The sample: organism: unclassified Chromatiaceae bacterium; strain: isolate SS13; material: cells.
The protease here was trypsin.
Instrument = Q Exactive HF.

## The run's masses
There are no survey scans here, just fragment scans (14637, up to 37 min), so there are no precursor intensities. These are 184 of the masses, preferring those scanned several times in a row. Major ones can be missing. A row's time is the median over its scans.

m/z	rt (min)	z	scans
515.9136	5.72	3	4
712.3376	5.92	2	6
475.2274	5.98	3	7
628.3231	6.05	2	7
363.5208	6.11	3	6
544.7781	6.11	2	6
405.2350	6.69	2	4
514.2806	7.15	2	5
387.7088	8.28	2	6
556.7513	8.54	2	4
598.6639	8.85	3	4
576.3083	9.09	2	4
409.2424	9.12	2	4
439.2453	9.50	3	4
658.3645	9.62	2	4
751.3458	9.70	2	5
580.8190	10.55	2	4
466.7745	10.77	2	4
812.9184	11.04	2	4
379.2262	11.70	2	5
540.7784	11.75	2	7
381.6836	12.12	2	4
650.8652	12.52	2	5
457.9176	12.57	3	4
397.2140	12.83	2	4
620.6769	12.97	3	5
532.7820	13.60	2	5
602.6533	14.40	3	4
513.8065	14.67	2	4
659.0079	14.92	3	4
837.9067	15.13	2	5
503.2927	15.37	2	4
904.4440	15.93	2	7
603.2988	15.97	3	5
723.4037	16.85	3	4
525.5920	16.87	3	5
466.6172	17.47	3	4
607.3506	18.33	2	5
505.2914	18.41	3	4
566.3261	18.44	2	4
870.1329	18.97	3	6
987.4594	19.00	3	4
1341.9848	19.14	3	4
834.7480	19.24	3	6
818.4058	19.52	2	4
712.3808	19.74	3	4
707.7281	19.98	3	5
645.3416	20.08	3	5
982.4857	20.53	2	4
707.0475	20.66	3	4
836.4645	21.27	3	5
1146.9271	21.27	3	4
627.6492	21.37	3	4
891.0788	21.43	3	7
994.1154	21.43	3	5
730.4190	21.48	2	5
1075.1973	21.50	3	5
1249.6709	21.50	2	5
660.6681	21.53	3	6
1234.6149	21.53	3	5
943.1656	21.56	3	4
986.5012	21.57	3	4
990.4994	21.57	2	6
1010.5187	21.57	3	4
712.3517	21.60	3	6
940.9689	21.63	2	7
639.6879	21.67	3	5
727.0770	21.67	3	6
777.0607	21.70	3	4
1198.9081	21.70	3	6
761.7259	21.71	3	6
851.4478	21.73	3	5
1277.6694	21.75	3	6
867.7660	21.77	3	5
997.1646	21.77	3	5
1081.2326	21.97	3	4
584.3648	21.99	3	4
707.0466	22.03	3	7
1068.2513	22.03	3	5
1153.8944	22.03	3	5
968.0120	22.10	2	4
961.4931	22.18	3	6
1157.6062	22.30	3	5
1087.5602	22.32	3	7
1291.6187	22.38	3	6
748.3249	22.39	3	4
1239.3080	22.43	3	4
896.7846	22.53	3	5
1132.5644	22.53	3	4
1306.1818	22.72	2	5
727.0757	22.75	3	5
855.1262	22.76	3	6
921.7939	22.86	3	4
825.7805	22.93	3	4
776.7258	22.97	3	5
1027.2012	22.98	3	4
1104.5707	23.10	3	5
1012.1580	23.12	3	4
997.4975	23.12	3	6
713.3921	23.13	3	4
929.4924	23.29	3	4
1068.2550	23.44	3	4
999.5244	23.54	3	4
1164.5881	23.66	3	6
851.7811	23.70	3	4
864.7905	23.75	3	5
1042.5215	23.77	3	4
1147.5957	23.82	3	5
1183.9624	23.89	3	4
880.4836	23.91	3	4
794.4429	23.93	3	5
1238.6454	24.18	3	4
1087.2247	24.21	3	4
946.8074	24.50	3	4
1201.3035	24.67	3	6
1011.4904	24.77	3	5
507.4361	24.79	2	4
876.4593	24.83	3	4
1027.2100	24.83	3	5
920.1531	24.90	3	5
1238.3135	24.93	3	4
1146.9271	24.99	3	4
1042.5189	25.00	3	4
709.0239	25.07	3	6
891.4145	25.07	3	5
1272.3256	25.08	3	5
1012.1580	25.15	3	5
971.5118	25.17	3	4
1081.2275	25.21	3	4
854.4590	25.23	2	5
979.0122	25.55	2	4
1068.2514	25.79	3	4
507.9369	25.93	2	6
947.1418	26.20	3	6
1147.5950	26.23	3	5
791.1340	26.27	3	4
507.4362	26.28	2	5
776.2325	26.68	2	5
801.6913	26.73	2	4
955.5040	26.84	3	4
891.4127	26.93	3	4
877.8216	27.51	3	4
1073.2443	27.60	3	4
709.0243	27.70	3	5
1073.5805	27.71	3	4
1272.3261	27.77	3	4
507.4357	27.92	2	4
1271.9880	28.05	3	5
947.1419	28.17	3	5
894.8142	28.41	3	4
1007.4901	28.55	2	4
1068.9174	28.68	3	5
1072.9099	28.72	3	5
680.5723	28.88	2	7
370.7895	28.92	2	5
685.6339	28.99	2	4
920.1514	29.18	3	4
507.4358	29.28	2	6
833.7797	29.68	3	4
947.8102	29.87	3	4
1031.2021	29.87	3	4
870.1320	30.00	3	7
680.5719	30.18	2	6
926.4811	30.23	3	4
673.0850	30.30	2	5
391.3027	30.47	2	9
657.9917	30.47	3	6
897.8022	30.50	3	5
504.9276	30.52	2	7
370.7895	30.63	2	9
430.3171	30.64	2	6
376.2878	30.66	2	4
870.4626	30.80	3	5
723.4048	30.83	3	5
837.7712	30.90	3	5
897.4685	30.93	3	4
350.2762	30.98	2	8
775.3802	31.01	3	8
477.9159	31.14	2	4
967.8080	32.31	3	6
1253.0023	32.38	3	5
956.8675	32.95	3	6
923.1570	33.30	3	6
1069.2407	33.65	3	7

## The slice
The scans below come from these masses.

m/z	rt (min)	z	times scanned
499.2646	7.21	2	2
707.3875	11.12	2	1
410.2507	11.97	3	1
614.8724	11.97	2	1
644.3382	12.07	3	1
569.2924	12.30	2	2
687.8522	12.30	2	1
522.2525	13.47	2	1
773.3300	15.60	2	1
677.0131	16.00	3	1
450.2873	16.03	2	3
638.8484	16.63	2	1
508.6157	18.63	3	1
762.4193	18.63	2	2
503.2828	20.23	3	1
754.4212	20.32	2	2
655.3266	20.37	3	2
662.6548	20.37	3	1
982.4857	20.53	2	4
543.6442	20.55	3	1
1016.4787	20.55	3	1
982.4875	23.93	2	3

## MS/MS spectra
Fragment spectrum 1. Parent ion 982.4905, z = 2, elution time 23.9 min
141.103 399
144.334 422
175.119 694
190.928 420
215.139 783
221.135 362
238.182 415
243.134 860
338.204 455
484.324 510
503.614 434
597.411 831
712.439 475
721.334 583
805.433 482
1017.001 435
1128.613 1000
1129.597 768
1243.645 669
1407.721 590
Fragment annotation: y1+ = 175.12; y4+ = 484.32; y5+ = 597.41; y6+ = 712.44; y10+ = 1128.61; y11+ = 1243.65; b2+ = 243.13; b6+ = 721.33; b3-H2O+ = 338.20; a2+ = 215.14
Top hit: ELLSDYDFPGDDLPVIR, fairly high

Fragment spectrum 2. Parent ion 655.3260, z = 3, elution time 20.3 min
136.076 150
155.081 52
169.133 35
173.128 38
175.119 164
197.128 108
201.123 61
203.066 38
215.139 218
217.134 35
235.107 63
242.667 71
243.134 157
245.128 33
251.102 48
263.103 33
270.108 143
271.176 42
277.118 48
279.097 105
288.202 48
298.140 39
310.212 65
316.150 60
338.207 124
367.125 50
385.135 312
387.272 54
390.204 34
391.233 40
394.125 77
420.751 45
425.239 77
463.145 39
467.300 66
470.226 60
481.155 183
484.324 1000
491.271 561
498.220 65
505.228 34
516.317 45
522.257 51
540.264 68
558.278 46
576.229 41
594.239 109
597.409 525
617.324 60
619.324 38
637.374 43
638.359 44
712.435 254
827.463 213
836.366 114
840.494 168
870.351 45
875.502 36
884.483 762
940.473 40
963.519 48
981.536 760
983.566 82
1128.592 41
The same neutral mass as scan 1, in a different charge state, but 4 min earlier. Recurring here: scan 1's b2+, y1+, y4+, y5+ and y6+.
Fragment annotation: y1+ = 175.12; y2+ = 288.20; y3+ = 387.27; y4+ = 484.32; y4++ = 242.67; y5+ = 597.41; y6+ = 712.44; y7+ = 827.46; y8+ = 884.48; y9+ = 981.54; y9++ = 491.27; b2+ = 243.13; b5+ = 558.28; b7+ = 836.37; y2-NH3+ = 271.18; y4-NH3+ = 467.30; y9-H2O+ = 963.52; b3-H2O+ = 338.21; b4-H2O+ = 425.24; b5-H2O+ = 540.26; a2+ = 215.14; internal PG = 155.08; internal PV-CO = 169.13; internal LS-CO = 173.13; internal PV = 197.13; internal LS = 201.12; internal SD = 203.07; internal FP-CO = 217.13; internal DF-CO = 235.11; internal FP = 245.13; internal DY-CO = 251.10; internal DF = 263.10; internal PGD = 270.11; internal DY = 279.10; internal LSD-H2O = 298.14; internal LPV = 310.21; internal LSD = 316.15; internal PGDD = 385.14; internal DYD = 394.13; internal SDYD = 481.16; internal PGDDL = 498.22; immonium Y = 136.08
Top hit: ELLSDYDFPGDDLPVIR, high

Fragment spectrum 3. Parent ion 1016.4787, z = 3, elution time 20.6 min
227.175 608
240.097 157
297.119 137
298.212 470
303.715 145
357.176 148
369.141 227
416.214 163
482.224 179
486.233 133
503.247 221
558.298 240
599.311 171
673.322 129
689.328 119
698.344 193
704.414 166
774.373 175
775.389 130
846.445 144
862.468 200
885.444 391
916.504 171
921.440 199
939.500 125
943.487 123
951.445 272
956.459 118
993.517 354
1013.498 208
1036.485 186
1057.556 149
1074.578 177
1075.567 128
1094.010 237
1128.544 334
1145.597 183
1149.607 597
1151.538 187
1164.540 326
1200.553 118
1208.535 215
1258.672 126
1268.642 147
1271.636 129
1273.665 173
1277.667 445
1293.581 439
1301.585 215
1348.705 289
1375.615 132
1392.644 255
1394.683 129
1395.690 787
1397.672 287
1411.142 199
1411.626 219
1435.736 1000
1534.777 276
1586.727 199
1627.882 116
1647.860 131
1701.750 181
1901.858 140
Fragment annotation: y5+ = 558.30; y6+ = 673.32; y7+ = 774.37; y8+ = 921.44; y10+ = 1164.54; y11+ = 1293.58; y12+ = 1392.64; y14+ = 1586.73; y15+ = 1701.75; y17+ = 1901.86; y17++ = 951.45; y19++ = 1036.49; y20++ = 1094.01; y21++ = 1151.54; y24++ = 1375.62; y25++ = 1411.14; b2+ = 227.18; b3+ = 298.21; b10-H2O+ = 1128.54
Top hit: LIAFWDDN[Deamidated]GISIDGHVEGWFTDNTPAR, fairly high

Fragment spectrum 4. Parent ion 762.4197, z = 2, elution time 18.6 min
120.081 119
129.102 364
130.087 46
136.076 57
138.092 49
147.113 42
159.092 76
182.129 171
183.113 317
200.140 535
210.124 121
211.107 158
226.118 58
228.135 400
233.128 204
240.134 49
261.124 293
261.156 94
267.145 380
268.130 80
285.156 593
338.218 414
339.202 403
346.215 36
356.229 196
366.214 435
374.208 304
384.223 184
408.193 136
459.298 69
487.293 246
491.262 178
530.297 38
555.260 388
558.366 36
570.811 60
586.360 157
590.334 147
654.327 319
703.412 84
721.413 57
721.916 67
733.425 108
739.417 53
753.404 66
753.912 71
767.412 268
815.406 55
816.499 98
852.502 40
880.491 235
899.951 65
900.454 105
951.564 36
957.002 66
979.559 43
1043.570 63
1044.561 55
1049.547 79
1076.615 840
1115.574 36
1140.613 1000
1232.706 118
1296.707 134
Fragment annotation: y1+ = 147.11; y2+ = 261.16; y3+ = 408.19; y4+ = 555.26; y5+ = 654.33; y6+ = 767.41; y7+ = 880.49; y9+ = 1140.61; y9++ = 570.81; y11+ = 1296.71; b2+ = 228.14; b3+ = 285.16; b4+ = 384.22; y1-H2O+ = 129.10; y1-NH3+ = 130.09; y4-CH4SO+ = 491.26; y5-CH4SO+ = 590.33; y6-CH4SO+ = 703.41; y7-CH4SO+ = 816.50; y8-CH4SO+ = 979.56; y9-CH4SO+ = 1076.62; y11-CH4SO+ = 1232.71; b2-H2O+ = 210.12; b2-NH3+ = 211.11; b3-H2O+ = 267.15; b3-NH3+ = 268.13; b4-H2O+ = 366.21; b7-H2O+ = 739.42; b8-H2O+ = 852.50; b9-H2O+ = 951.56; a2+ = 200.14; a4+ = 356.23; p-NH3++ = 753.91; internal PY-CO = 233.13; internal PY = 261.12; internal PYI = 374.21; internal PYII = 487.29; internal PYIIV = 586.36; internal PYIIVF = 733.43; immonium F = 120.08; immonium Y = 136.08
Top hit: QVGVPYIIVFM[Oxidation]NK, high

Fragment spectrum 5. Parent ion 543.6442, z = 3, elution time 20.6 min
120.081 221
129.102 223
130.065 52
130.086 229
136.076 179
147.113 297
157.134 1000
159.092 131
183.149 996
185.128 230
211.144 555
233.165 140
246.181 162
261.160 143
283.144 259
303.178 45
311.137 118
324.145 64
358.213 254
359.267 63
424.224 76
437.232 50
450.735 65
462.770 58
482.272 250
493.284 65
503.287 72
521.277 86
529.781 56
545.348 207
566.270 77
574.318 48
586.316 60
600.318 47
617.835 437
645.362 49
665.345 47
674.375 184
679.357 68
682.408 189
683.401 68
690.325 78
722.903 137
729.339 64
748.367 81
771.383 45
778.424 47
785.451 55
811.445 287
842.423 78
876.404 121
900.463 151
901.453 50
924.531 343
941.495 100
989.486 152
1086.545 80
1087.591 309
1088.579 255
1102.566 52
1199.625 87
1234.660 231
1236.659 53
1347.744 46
Fragment annotation: y1+ = 147.11; y2+ = 246.18; y3+ = 359.27; y4+ = 545.35; y5+ = 682.41; y6+ = 811.45; y7+ = 924.53; y7++ = 462.77; y8+ = 1087.59; y9+ = 1234.66; y9++ = 617.84; y10+ = 1347.74; y10++ = 674.38; y11++ = 722.90; y11+++ = 482.27; b2+ = 185.13; y1-H2O+ = 129.10; y1-NH3+ = 130.09; a2+ = 157.13; internal IP-CO = 183.15; internal IP = 211.14; internal LF-CO = 233.17; internal LF = 261.16; internal FY-CO = 283.14; internal FY = 311.14; internal HW = 324.15; internal PLF = 358.21; internal LFY = 424.22; internal HWL = 437.23; internal PLFY = 521.28; internal LEHW = 566.27; immonium F = 120.08; immonium Y = 136.08; immonium W = 159.09
Top hit: AIPLFYLEHWLVK, high

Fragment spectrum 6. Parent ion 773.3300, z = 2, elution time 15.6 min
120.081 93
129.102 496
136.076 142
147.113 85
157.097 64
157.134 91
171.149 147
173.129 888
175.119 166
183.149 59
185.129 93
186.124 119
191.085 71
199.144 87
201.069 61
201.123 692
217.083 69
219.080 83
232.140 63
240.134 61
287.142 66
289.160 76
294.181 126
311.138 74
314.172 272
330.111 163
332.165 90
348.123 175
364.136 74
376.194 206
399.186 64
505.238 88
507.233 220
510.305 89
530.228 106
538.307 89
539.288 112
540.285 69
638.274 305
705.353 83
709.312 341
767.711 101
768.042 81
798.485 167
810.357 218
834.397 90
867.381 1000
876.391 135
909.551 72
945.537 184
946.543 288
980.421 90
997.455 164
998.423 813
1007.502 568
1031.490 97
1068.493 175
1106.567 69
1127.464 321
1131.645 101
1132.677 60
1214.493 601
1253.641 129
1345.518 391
Fragment annotation: y1+ = 175.12; y2+ = 232.14; y4+ = 376.19; y5+ = 507.23; y6+ = 638.27; y7+ = 709.31; y8+ = 810.36; y9+ = 867.38; y10+ = 998.42; y11+ = 1127.46; y12+ = 1214.49; b2+ = 201.12; b3+ = 332.17; b5-H2O+ = 530.23; a2+ = 173.13; internal MS-CO = 191.09; internal MS-H2O = 201.07; internal SE = 217.08; internal MS = 219.08; internal MSE-H2O = 330.11; internal MSE = 348.12
Top hit: TVMSEMGTAMMGSGR, high

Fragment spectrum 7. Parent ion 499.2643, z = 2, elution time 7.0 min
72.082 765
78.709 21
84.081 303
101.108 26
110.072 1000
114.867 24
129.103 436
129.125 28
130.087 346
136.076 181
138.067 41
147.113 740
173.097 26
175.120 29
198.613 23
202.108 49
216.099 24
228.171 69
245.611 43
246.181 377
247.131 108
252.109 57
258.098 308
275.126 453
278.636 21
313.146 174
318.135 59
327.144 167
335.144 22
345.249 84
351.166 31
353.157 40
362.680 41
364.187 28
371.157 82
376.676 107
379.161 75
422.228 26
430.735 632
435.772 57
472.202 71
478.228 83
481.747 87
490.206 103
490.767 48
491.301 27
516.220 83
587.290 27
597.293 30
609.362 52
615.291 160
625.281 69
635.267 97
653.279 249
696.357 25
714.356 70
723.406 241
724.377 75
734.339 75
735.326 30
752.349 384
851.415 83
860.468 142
Fragment annotation: y1+ = 147.11; y2+ = 246.18; y3+ = 345.25; y5+ = 609.36; y6+ = 723.41; y7+ = 860.47; y7++ = 430.74; b2+ = 275.13; b4++ = 245.61; b5+ = 653.28; b5++ = 327.14; b6+ = 752.35; b6++ = 376.68; b7+ = 851.42; y1-H2O+ = 129.10; y1-NH3+ = 130.09; y2-H2O+ = 228.17; y7-NH3++ = 422.23; b3-H2O+ = 371.16; b4-H2O+ = 472.20; b5-H2O+ = 635.27; b5-H2O++ = 318.14; b6-H2O+ = 734.34; b6-NH3+ = 735.33; a2+ = 247.13; a5+ = 625.28; internal NT = 216.10; internal HN = 252.11; internal HNT-H2O = 335.14; internal HNT = 353.16; internal TYV = 364.19; internal NTY = 379.16; internal NTYV = 478.23; internal HNTY = 516.22; immonium V = 72.08; immonium K-NH3 = 84.08; immonium K = 101.11; immonium H = 110.07; immonium Y = 136.08
Top hit: HHNTYVVK, high

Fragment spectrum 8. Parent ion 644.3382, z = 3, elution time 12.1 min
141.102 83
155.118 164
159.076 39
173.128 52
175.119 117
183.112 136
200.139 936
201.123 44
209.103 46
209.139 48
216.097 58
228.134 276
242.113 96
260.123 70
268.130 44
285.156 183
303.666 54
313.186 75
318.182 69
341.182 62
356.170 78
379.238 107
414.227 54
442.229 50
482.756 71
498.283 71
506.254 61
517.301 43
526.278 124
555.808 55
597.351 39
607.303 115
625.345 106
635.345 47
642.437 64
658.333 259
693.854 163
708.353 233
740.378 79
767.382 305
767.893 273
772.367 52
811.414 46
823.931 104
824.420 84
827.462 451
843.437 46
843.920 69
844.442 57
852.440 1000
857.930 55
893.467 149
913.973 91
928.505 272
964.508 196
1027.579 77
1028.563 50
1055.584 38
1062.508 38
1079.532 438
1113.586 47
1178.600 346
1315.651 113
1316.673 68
Fragment annotation: y1+ = 175.12; y4+ = 506.25; y5+ = 607.30; y6+ = 708.35; y8+ = 893.47; y9+ = 964.51; y9++ = 482.76; y10+ = 1079.53; y11+ = 1178.60; y12+ = 1315.65; y12++ = 658.33; y13++ = 693.85; y14++ = 767.38; y15++ = 823.93; y16++ = 852.44; b2+ = 228.13; b3+ = 285.16; y10-NH3+ = 1062.51; y16-H2O++ = 843.44; y16-NH3++ = 843.92; b3-NH3+ = 268.13; a2+ = 200.14; internal AH = 209.10; internal GIF = 318.18; internal FAH = 356.17
Top hit: NIGIFAHVDAGKTTTTER, high

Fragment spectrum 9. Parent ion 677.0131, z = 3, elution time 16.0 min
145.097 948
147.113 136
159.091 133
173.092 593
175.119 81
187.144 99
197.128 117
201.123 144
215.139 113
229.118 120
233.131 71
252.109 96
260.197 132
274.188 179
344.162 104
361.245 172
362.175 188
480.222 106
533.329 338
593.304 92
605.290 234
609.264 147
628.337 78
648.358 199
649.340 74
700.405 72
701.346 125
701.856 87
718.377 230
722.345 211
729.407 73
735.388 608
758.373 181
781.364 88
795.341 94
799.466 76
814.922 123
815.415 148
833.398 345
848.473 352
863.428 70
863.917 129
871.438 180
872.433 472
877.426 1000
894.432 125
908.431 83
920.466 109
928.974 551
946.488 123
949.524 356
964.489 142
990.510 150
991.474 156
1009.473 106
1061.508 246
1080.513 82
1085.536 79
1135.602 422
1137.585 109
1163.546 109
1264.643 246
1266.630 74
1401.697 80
Fragment annotation: y1+ = 147.11; y2+ = 260.20; y3+ = 361.25; y6+ = 648.36; y7+ = 735.39; y8+ = 848.47; y9+ = 949.52; y10+ = 1135.60; y11+ = 1264.64; y12+ = 1401.70; y13++ = 758.37; y14++ = 814.92; y15++ = 872.43; y16++ = 928.97; y17++ = 964.49; b2+ = 173.09; b6+ = 628.34; b8+ = 894.43; b9+ = 1080.51; y15-H2O++ = 863.43; y15-NH3++ = 863.92; y16-NH3++ = 920.47; b10-H2O+ = 1163.55; a2+ = 145.10; internal TL-CO = 187.14; internal TL-H2O = 197.13; internal LS = 201.12; internal TL = 215.14; internal ID = 229.12; internal NH = 252.11; internal DLNH = 480.22; immonium W = 159.09
Top hit: TAIDLNHEWTLSSQ[Deamidated]ATLK, fairly high

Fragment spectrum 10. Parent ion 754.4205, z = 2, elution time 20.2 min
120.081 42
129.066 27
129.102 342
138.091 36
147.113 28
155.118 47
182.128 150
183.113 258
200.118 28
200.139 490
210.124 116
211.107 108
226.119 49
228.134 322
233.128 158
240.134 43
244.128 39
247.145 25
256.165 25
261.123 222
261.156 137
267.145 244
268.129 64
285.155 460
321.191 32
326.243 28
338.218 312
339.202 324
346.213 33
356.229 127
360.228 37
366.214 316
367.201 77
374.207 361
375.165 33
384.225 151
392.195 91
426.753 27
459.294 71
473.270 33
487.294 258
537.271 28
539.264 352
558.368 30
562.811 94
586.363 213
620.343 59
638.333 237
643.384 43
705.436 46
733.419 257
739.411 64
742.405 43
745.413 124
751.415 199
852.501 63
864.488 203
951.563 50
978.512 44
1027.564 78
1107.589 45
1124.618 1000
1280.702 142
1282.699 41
Against scan 4, the neutral mass is about 16.00 Da lighter. Recurring here: scan 4's b2+, b3+, b4+, y1+ and y2+. Moved by the same mass: scan 4's y3+ to 392.20, y4+ to 539.26, y5+ to 638.33, y6+ to 751.42, y9+ to 1124.62.
Fragment annotation: y1+ = 147.11; y2+ = 261.16; y3+ = 392.20; y4+ = 539.26; y5+ = 638.33; y6+ = 751.42; y8+ = 1027.56; y9+ = 1124.62; y9++ = 562.81; y11+ = 1280.70; b2+ = 228.13; b3+ = 285.16; b4+ = 384.23; y1-H2O+ = 129.10; y2-NH3+ = 244.13; y3-NH3+ = 375.17; y9-NH3+ = 1107.59; b2-H2O+ = 210.12; b2-NH3+ = 211.11; b3-H2O+ = 267.15; b3-NH3+ = 268.13; b4-H2O+ = 366.21; b4-NH3+ = 367.20; b7-H2O+ = 739.41; b8-H2O+ = 852.50; b9-H2O+ = 951.56; a2+ = 200.14; a4+ = 356.23; p-H2O++ = 745.41; internal PY-CO = 233.13; internal VF = 247.15; internal VGV = 256.17; internal PY = 261.12; internal IIV = 326.24; internal IVF = 360.23; internal PYI = 374.21; internal PYII = 487.29; internal PYIIV = 586.36; immonium F = 120.08
Top hit: QVGVPYIIVFMNK, high

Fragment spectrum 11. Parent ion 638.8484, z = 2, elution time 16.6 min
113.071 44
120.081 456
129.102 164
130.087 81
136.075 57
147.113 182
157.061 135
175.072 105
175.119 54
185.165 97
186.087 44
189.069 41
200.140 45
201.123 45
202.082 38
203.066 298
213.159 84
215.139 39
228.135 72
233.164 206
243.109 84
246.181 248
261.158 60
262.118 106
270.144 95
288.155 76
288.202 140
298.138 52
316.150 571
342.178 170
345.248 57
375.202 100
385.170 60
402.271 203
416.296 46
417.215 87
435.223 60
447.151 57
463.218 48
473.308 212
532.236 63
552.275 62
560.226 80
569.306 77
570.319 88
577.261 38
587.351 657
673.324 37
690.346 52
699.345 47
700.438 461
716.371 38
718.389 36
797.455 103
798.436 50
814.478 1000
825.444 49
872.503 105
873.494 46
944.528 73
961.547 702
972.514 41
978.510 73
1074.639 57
Fragment annotation: y1+ = 147.11; y2+ = 246.18; y3+ = 345.25; y4+ = 402.27; y5+ = 473.31; y6+ = 587.35; y7+ = 700.44; y8+ = 814.48; y9+ = 961.55; y10+ = 1074.64; b2+ = 203.07; b3+ = 316.15; b4+ = 463.22; b5+ = 577.26; b6+ = 690.35; y1-H2O+ = 129.10; y1-NH3+ = 130.09; y6-NH3+ = 570.32; y8-NH3+ = 797.46; y9-NH3+ = 944.53; b3-H2O+ = 298.14; b6-NH3+ = 673.32; a2+ = 175.07; a3+ = 288.16; a4+ = 435.22; internal NA = 186.09; internal NI-CO = 200.14; internal NI = 228.14; internal LF-CO = 233.16; internal NAG = 243.11; internal LF = 261.16; internal FN = 262.12; internal NIN = 342.18; internal LFN = 375.20; immonium F = 120.08
Top hit: SDLFNINAGVVK, high

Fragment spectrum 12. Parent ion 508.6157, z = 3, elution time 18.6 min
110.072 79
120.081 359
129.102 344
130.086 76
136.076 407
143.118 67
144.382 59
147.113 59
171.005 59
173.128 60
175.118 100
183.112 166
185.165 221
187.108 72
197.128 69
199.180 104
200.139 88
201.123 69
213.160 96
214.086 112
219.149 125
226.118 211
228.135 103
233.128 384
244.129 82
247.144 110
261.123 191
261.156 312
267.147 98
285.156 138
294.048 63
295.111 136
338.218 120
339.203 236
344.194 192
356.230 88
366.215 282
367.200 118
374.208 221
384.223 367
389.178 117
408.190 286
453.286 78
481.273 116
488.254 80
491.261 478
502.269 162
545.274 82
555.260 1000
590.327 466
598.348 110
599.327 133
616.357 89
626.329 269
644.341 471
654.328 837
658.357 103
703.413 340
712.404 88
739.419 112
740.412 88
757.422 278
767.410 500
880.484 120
The same neutral mass as scan 4, at another charge and at about the same time. Recurring here: scan 4's b3+, b4+, y1+, y2+, y3+, y4+, y5+ and y6+.
Fragment annotation: y1+ = 147.11; y2+ = 261.16; y3+ = 408.19; y4+ = 555.26; y5+ = 654.33; y6+ = 767.41; b2+ = 228.14; b3+ = 285.16; b4+ = 384.22; b5+ = 481.27; b6+ = 644.34; b7+ = 757.42; y1-H2O+ = 129.10; y1-NH3+ = 130.09; y2-NH3+ = 244.13; y3-CH4SO+ = 344.19; y4-CH4SO+ = 491.26; y5-CH4SO+ = 590.33; y6-CH4SO+ = 703.41; b3-H2O+ = 267.15; b4-H2O+ = 366.22; b4-NH3+ = 367.20; b6-H2O+ = 626.33; b7-H2O+ = 739.42; a2+ = 200.14; a4+ = 356.23; internal IV-CO = 185.17; internal VP = 197.13; internal IV = 213.16; internal VF-CO = 219.15; internal PY-CO = 233.13; internal VF = 247.14; internal PY = 261.12; internal FM[Oxidation] = 295.11; internal PYI = 374.21; immonium F = 120.08; immonium Y = 136.08
Top hit: QVGVPYIIVFM[Oxidation]NK, high

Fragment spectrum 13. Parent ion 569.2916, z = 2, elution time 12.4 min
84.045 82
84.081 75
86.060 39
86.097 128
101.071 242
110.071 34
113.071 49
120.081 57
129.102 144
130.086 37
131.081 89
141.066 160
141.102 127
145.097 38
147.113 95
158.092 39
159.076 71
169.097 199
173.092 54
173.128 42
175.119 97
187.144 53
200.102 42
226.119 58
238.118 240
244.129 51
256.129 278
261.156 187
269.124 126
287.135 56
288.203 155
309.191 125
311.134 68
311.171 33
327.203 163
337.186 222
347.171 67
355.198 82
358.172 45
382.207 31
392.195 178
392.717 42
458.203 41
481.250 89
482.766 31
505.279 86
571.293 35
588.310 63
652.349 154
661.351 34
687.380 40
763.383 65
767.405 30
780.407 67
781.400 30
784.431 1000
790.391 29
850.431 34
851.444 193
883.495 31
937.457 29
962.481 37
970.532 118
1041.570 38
Fragment annotation: y1+ = 147.11; y2+ = 261.16; y3+ = 392.20; y4+ = 505.28; y5+ = 652.35; y6+ = 780.41; y7+ = 851.44; b2+ = 159.08; b3+ = 287.14; b4+ = 358.17; y1-H2O+ = 129.10; y1-NH3+ = 130.09; y2-NH3+ = 244.13; y6-NH3+ = 763.38; y8-NH3+ = 962.48; b2-H2O+ = 141.07; b3-H2O+ = 269.12; a2+ = 131.08; internal AQF = 347.17; immonium Q-NH3 = 84.05; immonium K-NH3 = 84.08; immonium L/I = 86.10; immonium Q = 101.07; immonium F = 120.08
Top hit: GTQAQFLMNK, high

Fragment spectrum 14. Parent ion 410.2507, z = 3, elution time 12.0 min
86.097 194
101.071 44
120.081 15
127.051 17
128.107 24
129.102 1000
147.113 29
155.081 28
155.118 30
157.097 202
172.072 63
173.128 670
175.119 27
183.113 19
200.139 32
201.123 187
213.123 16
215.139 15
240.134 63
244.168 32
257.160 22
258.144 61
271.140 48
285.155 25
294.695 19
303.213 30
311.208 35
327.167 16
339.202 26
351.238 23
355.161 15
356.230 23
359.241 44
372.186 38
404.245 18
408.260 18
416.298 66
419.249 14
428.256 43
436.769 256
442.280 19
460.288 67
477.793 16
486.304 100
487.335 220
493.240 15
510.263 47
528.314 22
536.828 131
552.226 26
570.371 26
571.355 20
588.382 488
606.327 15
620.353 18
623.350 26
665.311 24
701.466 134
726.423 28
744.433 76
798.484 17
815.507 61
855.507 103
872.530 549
Fragment annotation: y1+ = 147.11; y2+ = 303.21; y3+ = 416.30; y4+ = 487.34; y4++ = 244.17; y5+ = 588.38; y5++ = 294.70; y6+ = 701.47; y6++ = 351.24; y7+ = 815.51; y7++ = 408.26; y8+ = 872.53; y8++ = 436.77; y9++ = 486.30; y10++ = 536.83; b2+ = 157.10; b3+ = 258.14; y3-NH3++ = 200.14; y5-H2O+ = 570.37; y5-NH3+ = 571.36; y7-NH3+ = 798.48; y8-NH3+ = 855.51; y8-NH3++ = 428.26; y9-NH3++ = 477.79; y10-NH3++ = 528.31; b3-H2O+ = 240.13; b4-H2O+ = 339.20; b6-H2O+ = 510.26; b7-H2O+ = 623.35; a2+ = 129.10; p-H2O+++ = 404.25; internal GN = 172.07; internal VT-CO = 173.13; internal VT-H2O = 183.11; internal VT = 201.12; internal IT = 215.14; internal VGN = 271.14; internal GNI = 285.16; internal TVGN = 372.19; internal TALR = 442.28; immonium L/I = 86.10
Top hit: GVTVGNITALRK, high

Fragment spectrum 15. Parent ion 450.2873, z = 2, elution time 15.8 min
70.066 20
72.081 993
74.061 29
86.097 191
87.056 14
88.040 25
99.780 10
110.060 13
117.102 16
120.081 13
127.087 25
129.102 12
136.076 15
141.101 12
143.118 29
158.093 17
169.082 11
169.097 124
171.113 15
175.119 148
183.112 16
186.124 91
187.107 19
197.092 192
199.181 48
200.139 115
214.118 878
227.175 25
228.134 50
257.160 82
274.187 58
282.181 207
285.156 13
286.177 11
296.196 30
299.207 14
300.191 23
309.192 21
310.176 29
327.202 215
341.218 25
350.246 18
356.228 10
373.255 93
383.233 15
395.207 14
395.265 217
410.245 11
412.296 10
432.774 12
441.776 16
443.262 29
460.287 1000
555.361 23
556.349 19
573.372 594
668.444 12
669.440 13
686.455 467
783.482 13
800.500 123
Fragment annotation: y1+ = 175.12; y2+ = 274.19; y3+ = 373.26; y4+ = 460.29; y5+ = 573.37; y6+ = 686.46; y7+ = 800.50; b2+ = 214.12; b3+ = 327.20; y1-NH3+ = 158.09; y2-NH3+ = 257.16; y3-NH3+ = 356.23; y4-NH3+ = 443.26; y5-H2O+ = 555.36; y5-NH3+ = 556.35; y6-H2O+ = 668.44; b2-NH3+ = 197.09; b3-H2O+ = 309.19; b3-NH3+ = 310.18; a2+ = 186.12; a3+ = 299.21; p-NH3++ = 441.78; internal SV-H2O = 169.10; internal SV = 187.11; internal LL-CO = 199.18; internal NL-CO = 200.14; internal LL = 227.18; internal NL = 228.13; internal LSV-H2O = 282.18; internal SVV = 286.18; internal LSV = 300.19; internal NLL = 341.22; immonium V = 72.08; immonium L/I = 86.10; immonium N = 87.06
Top hit: VNLLSVVR, high

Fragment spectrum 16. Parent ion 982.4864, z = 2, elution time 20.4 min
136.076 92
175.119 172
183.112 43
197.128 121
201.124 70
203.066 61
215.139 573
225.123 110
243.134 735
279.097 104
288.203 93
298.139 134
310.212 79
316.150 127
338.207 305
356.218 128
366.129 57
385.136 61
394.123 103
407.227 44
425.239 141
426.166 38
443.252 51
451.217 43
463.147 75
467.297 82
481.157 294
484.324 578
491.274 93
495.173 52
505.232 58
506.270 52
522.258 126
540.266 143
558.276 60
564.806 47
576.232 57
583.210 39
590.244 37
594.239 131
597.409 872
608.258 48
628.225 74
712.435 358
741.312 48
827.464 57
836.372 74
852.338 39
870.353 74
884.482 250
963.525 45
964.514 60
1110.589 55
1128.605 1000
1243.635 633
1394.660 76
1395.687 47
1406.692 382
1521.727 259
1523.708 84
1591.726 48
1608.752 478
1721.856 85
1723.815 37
Same neutral mass as scan 2, in a different charge state and at about the same time. Recurring here: that scan's y1+, y2+, y4+, y5+, y6+, y7+, y8+ and y9++.
Fragment annotation: y1+ = 175.12; y2+ = 288.20; y4+ = 484.32; y5+ = 597.41; y6+ = 712.44; y7+ = 827.46; y8+ = 884.48; y9++ = 491.27; y10+ = 1128.61; y10++ = 564.81; y11+ = 1243.64; y12+ = 1406.69; y13+ = 1521.73; y14+ = 1608.75; y15+ = 1721.86; b2+ = 243.13; b3+ = 356.22; b4+ = 443.25; b5+ = 558.28; b7+ = 836.37; y4-NH3+ = 467.30; y9-H2O+ = 963.53; y9-NH3+ = 964.51; y10-H2O+ = 1110.59; y14-NH3+ = 1591.73; b2-H2O+ = 225.12; b3-H2O+ = 338.21; b4-H2O+ = 425.24; b5-H2O+ = 540.27; a2+ = 215.14; internal LS-H2O = 183.11; internal PV = 197.13; internal LS = 201.12; internal SD = 203.07; internal DY = 279.10; internal LSD-H2O = 298.14; internal LPV = 310.21; internal LSD = 316.15; internal SDY = 366.13; internal PGDD = 385.14; internal DYD = 394.12; internal YDF = 426.17; internal SDYD = 481.16; immonium Y = 136.08
Top hit: ELLSDYDFPGDDLPVIR, high

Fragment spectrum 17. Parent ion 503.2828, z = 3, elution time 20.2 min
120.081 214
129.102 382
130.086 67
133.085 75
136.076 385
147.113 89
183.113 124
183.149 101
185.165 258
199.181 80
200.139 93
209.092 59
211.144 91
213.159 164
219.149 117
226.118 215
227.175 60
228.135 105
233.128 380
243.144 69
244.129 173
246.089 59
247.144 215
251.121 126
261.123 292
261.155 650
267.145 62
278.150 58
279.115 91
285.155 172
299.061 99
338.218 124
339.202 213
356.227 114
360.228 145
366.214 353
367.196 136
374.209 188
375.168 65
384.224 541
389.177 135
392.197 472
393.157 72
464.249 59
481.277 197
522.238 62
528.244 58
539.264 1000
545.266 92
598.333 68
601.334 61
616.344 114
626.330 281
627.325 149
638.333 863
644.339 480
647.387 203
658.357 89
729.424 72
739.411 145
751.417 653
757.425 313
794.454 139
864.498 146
The same neutral mass as scan 10, at another charge and at about the same time. Recurring here: that scan's b3+, b4+, y1+, y2+, y3+, y4+, y5+ and y6+.
Fragment annotation: y1+ = 147.11; y2+ = 261.16; y3+ = 392.20; y4+ = 539.26; y5+ = 638.33; y6+ = 751.42; y7+ = 864.50; b2+ = 228.14; b3+ = 285.16; b4+ = 384.22; b5+ = 481.28; b6+ = 644.34; b7+ = 757.43; y1-H2O+ = 129.10; y1-NH3+ = 130.09; y2-H2O+ = 243.14; y2-NH3+ = 244.13; y3-NH3+ = 375.17; y4-NH3+ = 522.24; b3-H2O+ = 267.15; b4-H2O+ = 366.21; b4-NH3+ = 367.20; b5-NH3+ = 464.25; b6-H2O+ = 626.33; b7-H2O+ = 739.41; a2+ = 200.14; a4+ = 356.23; a6+ = 616.34; a7+ = 729.42; internal IV-CO = 185.17; internal II-CO = 199.18; internal IV = 213.16; internal VF-CO = 219.15; internal II = 227.18; internal PY-CO = 233.13; internal MN = 246.09; internal VF = 247.14; internal FM-CO = 251.12; internal PY = 261.12; internal FM = 279.12; internal IVF = 360.23; internal PYI = 374.21; internal FMN = 393.16; immonium F = 120.08; immonium Y = 136.08
Top hit: QVGVPYIIVFMNK, high

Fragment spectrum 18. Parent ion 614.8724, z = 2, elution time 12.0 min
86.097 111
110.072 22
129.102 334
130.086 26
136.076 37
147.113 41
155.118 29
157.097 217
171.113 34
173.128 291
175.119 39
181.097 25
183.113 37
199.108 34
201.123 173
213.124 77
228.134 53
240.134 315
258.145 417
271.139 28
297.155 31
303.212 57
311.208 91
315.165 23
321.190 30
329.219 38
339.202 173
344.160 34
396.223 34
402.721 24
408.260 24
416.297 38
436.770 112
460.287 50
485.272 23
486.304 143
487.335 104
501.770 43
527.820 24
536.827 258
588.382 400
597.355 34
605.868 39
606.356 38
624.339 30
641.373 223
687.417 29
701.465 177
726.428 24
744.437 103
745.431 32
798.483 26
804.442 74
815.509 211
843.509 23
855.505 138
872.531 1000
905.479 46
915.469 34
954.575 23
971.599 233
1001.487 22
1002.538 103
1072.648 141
The same neutral mass as scan 14, at another charge and at about the same time. Shared peaks include that scan's y5+, y6+, y7+, y7++, y8+, y8++, y9++ and y10++.
Fragment annotation: y1+ = 147.11; y2+ = 303.21; y3+ = 416.30; y4+ = 487.34; y5+ = 588.38; y6+ = 701.47; y7+ = 815.51; y7++ = 408.26; y8+ = 872.53; y8++ = 436.77; y9+ = 971.60; y9++ = 486.30; y10+ = 1072.65; y10++ = 536.83; b2+ = 157.10; b3+ = 258.15; y1-NH3+ = 130.09; y7-NH3+ = 798.48; y8-NH3+ = 855.51; y9-NH3+ = 954.58; y10-H2O++ = 527.82; b3-H2O+ = 240.13; b4-H2O+ = 339.20; b5-H2O+ = 396.22; b7-NH3+ = 624.34; a2+ = 129.10; p-H2O++ = 605.87; p-NH3++ = 606.36; internal VT-CO = 173.13; internal VT-H2O = 183.11; internal VT = 201.12; internal NI = 228.13; internal VGN = 271.14; immonium L/I = 86.10
Top hit: GVTVGNITALRK, high

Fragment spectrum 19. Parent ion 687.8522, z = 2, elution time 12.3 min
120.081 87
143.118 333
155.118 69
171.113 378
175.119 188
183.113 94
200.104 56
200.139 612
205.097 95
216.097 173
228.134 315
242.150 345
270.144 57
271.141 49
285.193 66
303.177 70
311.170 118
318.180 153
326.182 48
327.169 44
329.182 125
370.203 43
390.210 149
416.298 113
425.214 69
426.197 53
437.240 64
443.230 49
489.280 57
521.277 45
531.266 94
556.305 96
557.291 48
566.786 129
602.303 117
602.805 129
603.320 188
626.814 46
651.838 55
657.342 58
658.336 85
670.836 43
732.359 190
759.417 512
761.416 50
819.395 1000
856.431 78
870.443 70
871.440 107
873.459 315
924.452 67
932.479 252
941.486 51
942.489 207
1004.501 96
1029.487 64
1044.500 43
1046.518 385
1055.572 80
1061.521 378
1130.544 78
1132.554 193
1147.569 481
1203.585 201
Fragment annotation: y1+ = 175.12; y3+ = 303.18; y4+ = 390.21; y5+ = 489.28; y6+ = 603.32; y7+ = 732.36; y8+ = 819.40; y9+ = 932.48; y10+ = 1046.52; y11+ = 1147.57; b2+ = 228.13; b3+ = 329.18; b4+ = 443.23; b5+ = 556.31; y10-NH3+ = 1029.49; y11-NH3+ = 1130.54; b3-H2O+ = 311.17; b4-H2O+ = 425.21; b4-NH3+ = 426.20; a2+ = 200.14; internal TN = 216.10
Top hit: NLTNISENVSGAR, high
Likely interfering peptide: AVAAGMNPMDLKR (2+), giving b2+ = 171.11; b3+ = 242.15; y3+ = 416.30; y6+ = 759.42; y7+ = 873.46; y8+ = 1004.50; y9+ = 1061.52; y10+ = 1132.55

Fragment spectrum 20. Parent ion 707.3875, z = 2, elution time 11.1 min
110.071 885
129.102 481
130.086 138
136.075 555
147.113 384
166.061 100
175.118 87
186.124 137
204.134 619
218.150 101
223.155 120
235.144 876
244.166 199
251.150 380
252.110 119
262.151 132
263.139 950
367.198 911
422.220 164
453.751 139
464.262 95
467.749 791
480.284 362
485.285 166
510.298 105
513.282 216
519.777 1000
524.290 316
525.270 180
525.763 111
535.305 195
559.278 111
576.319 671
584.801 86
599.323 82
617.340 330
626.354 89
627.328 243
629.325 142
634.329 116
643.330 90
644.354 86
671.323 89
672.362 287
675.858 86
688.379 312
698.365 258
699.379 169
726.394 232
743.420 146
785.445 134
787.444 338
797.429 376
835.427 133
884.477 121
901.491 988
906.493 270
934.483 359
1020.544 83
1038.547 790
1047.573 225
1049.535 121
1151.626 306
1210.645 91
Fragment annotation: y1+ = 147.11; y2+ = 204.13; y3+ = 367.20; y4+ = 480.28; y5+ = 617.34; y6+ = 688.38; y7+ = 787.44; y8+ = 901.49; y9+ = 1038.55; y9++ = 519.78; y10+ = 1151.63; y10++ = 576.32; b2+ = 263.14; b4+ = 513.28; b5+ = 627.33; b6+ = 726.39; b7+ = 797.43; b8+ = 934.48; b8++ = 467.75; b9+ = 1047.57; b9++ = 524.29; b10+ = 1210.65; b11++ = 634.33; y1-H2O+ = 129.10; y1-NH3+ = 130.09; y2-H2O+ = 186.12; a2+ = 235.14; a4+ = 485.29; a8+ = 906.49; internal IH-CO = 223.16; internal IH = 251.15; internal HN = 252.11; internal VIHN = 464.26; immonium H = 110.07; immonium Y = 136.08
Top hit: YVIHNVAHLYGK, high

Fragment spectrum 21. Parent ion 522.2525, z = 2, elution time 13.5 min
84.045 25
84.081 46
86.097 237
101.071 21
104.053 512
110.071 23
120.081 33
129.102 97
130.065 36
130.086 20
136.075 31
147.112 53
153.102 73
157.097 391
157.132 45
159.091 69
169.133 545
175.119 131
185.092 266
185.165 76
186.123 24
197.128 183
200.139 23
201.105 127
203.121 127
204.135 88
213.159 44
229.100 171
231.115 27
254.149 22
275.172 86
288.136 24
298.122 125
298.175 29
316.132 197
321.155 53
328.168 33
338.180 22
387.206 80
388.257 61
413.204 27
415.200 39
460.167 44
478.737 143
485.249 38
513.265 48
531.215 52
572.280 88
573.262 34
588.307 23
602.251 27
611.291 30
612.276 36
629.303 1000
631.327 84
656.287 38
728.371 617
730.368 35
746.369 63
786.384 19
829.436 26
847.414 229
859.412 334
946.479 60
Fragment annotation: y1+ = 175.12; y2+ = 338.18; y3+ = 485.25; y4+ = 572.28; y5+ = 629.30; y6+ = 728.37; y7+ = 859.41; y8++ = 478.74; b2+ = 185.09; b3+ = 316.13; b4+ = 415.20; y2-NH3+ = 321.16; y5-H2O+ = 611.29; y5-NH3+ = 612.28; b3-H2O+ = 298.12; a2+ = 157.10; a3+ = 288.14; a4+ = 387.21; internal PM-CO = 201.11; internal MV-CO = 203.12; internal PM = 229.10; internal MV = 231.12; internal PMV = 328.17; immonium M = 104.05; immonium F = 120.08; immonium Y = 136.08
Top hit: SPMVGSFYR, high

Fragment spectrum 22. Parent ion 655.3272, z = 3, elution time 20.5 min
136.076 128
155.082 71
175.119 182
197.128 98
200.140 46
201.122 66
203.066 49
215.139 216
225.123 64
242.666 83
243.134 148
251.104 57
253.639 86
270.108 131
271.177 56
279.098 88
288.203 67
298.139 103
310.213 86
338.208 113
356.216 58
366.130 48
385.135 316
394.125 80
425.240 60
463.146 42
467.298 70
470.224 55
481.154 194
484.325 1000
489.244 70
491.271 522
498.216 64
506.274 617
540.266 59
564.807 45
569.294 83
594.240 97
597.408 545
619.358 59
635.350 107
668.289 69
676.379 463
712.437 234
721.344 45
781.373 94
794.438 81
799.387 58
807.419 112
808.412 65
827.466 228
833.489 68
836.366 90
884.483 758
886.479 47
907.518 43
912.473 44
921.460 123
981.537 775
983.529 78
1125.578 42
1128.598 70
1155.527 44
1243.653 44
The same neutral mass as scan 16, at another charge and at about the same time. Recurring here: that scan's y4+, y5+, y6+, y7+, y8+, y9++, y10+ and y10++.
Fragment annotation: y1+ = 175.12; y2+ = 288.20; y4+ = 484.33; y4++ = 242.67; y5+ = 597.41; y6+ = 712.44; y7+ = 827.47; y8+ = 884.48; y9+ = 981.54; y9++ = 491.27; y10+ = 1128.60; y10++ = 564.81; b2+ = 243.13; b3+ = 356.22; b6+ = 721.34; b7+ = 836.37; y2-NH3+ = 271.18; y4-NH3+ = 467.30; b2-H2O+ = 225.12; b3-H2O+ = 338.21; b4-H2O+ = 425.24; b5-H2O+ = 540.27; a2+ = 215.14; internal PG = 155.08; internal PV = 197.13; internal LS = 201.12; internal SD = 203.07; internal DY-CO = 251.10; internal PGD = 270.11; internal DY = 279.10; internal LPV = 310.21; internal SDY = 366.13; internal PGDD = 385.14; internal DYD = 394.13; internal SDYD = 481.15; internal PGDDL = 498.22; immonium Y = 136.08
Top hit: ELLSDYDFPGDDLPVIR, high

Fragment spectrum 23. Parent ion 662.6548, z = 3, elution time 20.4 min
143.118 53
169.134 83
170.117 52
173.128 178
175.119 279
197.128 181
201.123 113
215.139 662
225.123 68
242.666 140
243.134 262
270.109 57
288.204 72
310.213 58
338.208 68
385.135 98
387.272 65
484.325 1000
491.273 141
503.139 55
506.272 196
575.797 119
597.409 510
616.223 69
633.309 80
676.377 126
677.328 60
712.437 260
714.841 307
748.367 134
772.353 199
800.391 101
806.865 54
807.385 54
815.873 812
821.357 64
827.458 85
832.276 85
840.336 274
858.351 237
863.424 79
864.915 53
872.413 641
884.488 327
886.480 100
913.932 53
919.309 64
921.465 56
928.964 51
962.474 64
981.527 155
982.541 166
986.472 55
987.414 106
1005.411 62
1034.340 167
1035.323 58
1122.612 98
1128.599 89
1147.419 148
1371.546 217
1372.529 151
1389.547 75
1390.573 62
Against scan 1, the neutral mass is about 21.98 Da heavier. Recurring here: scan 1's b2+, y1+, y4+, y5+, y6+ and y10+.
Fragment annotation: y1+ = 175.12; y2+ = 288.20; y3+ = 387.27; y4+ = 484.33; y4++ = 242.67; y5+ = 597.41; y6+ = 712.44; y7+ = 827.46; y8+ = 884.49; y9+ = 981.53; y9++ = 491.27; y10+ = 1128.60; y11++ = 633.31; y12++ = 714.84; y13++ = 772.35; y14++ = 815.87; y15++ = 872.41; y16++ = 928.96; b2+ = 243.13; b7+ = 858.35; b8+ = 1005.41; b12+ = 1389.55; y14-H2O++ = 806.87; b2-H2O+ = 225.12; b3-H2O+ = 338.21; b7-H2O+ = 840.34; b8-H2O+ = 987.41; b12-H2O+ = 1371.55; a2+ = 215.14; internal PV-CO = 169.13; internal LS-CO = 173.13; internal PV = 197.13; internal LS = 201.12; internal PGD = 270.11; internal LPV = 310.21; internal PGDD = 385.14; internal SDYD[Cation:Na] = 503.14
Top hit: ELLSDYDFPGDDLPVIR with a sodium ion in place of a proton (+21.982 Da) (unlocalised), fairly high

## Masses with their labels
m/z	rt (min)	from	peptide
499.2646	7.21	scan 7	HHNTYVVK
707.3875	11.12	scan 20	YVIHNVAHLYGK
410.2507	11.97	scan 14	GVTVGNITALRK
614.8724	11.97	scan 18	GVTVGNITALRK
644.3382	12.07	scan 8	NIGIFAHVDAGKTTTTER
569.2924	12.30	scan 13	GTQAQFLMNK
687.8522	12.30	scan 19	NLTNISENVSGAR
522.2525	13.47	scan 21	SPMVGSFYR
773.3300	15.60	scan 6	TVMSEMGTAMMGSGR
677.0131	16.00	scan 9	TAIDLNHEWTLSSQ[Deamidated]ATLK
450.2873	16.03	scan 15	VNLLSVVR
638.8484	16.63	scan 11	SDLFNINAGVVK
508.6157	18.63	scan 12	QVGVPYIIVFM[Oxidation]NK
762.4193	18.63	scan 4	QVGVPYIIVFM[Oxidation]NK
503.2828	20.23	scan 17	QVGVPYIIVFMNK
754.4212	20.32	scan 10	QVGVPYIIVFMNK
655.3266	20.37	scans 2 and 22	ELLSDYDFPGDDLPVIR
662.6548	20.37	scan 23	ELLSDYDFPGDDLPVIR, carrying a sodium ion in place of a proton (+21.982 Da) at an undetermined site
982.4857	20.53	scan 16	ELLSDYDFPGDDLPVIR
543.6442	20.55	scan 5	AIPLFYLEHWLVK
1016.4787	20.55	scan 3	LIAFWDDN[Deamidated]GISIDGHVEGWFTDNTPAR
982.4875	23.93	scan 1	ELLSDYDFPGDDLPVIR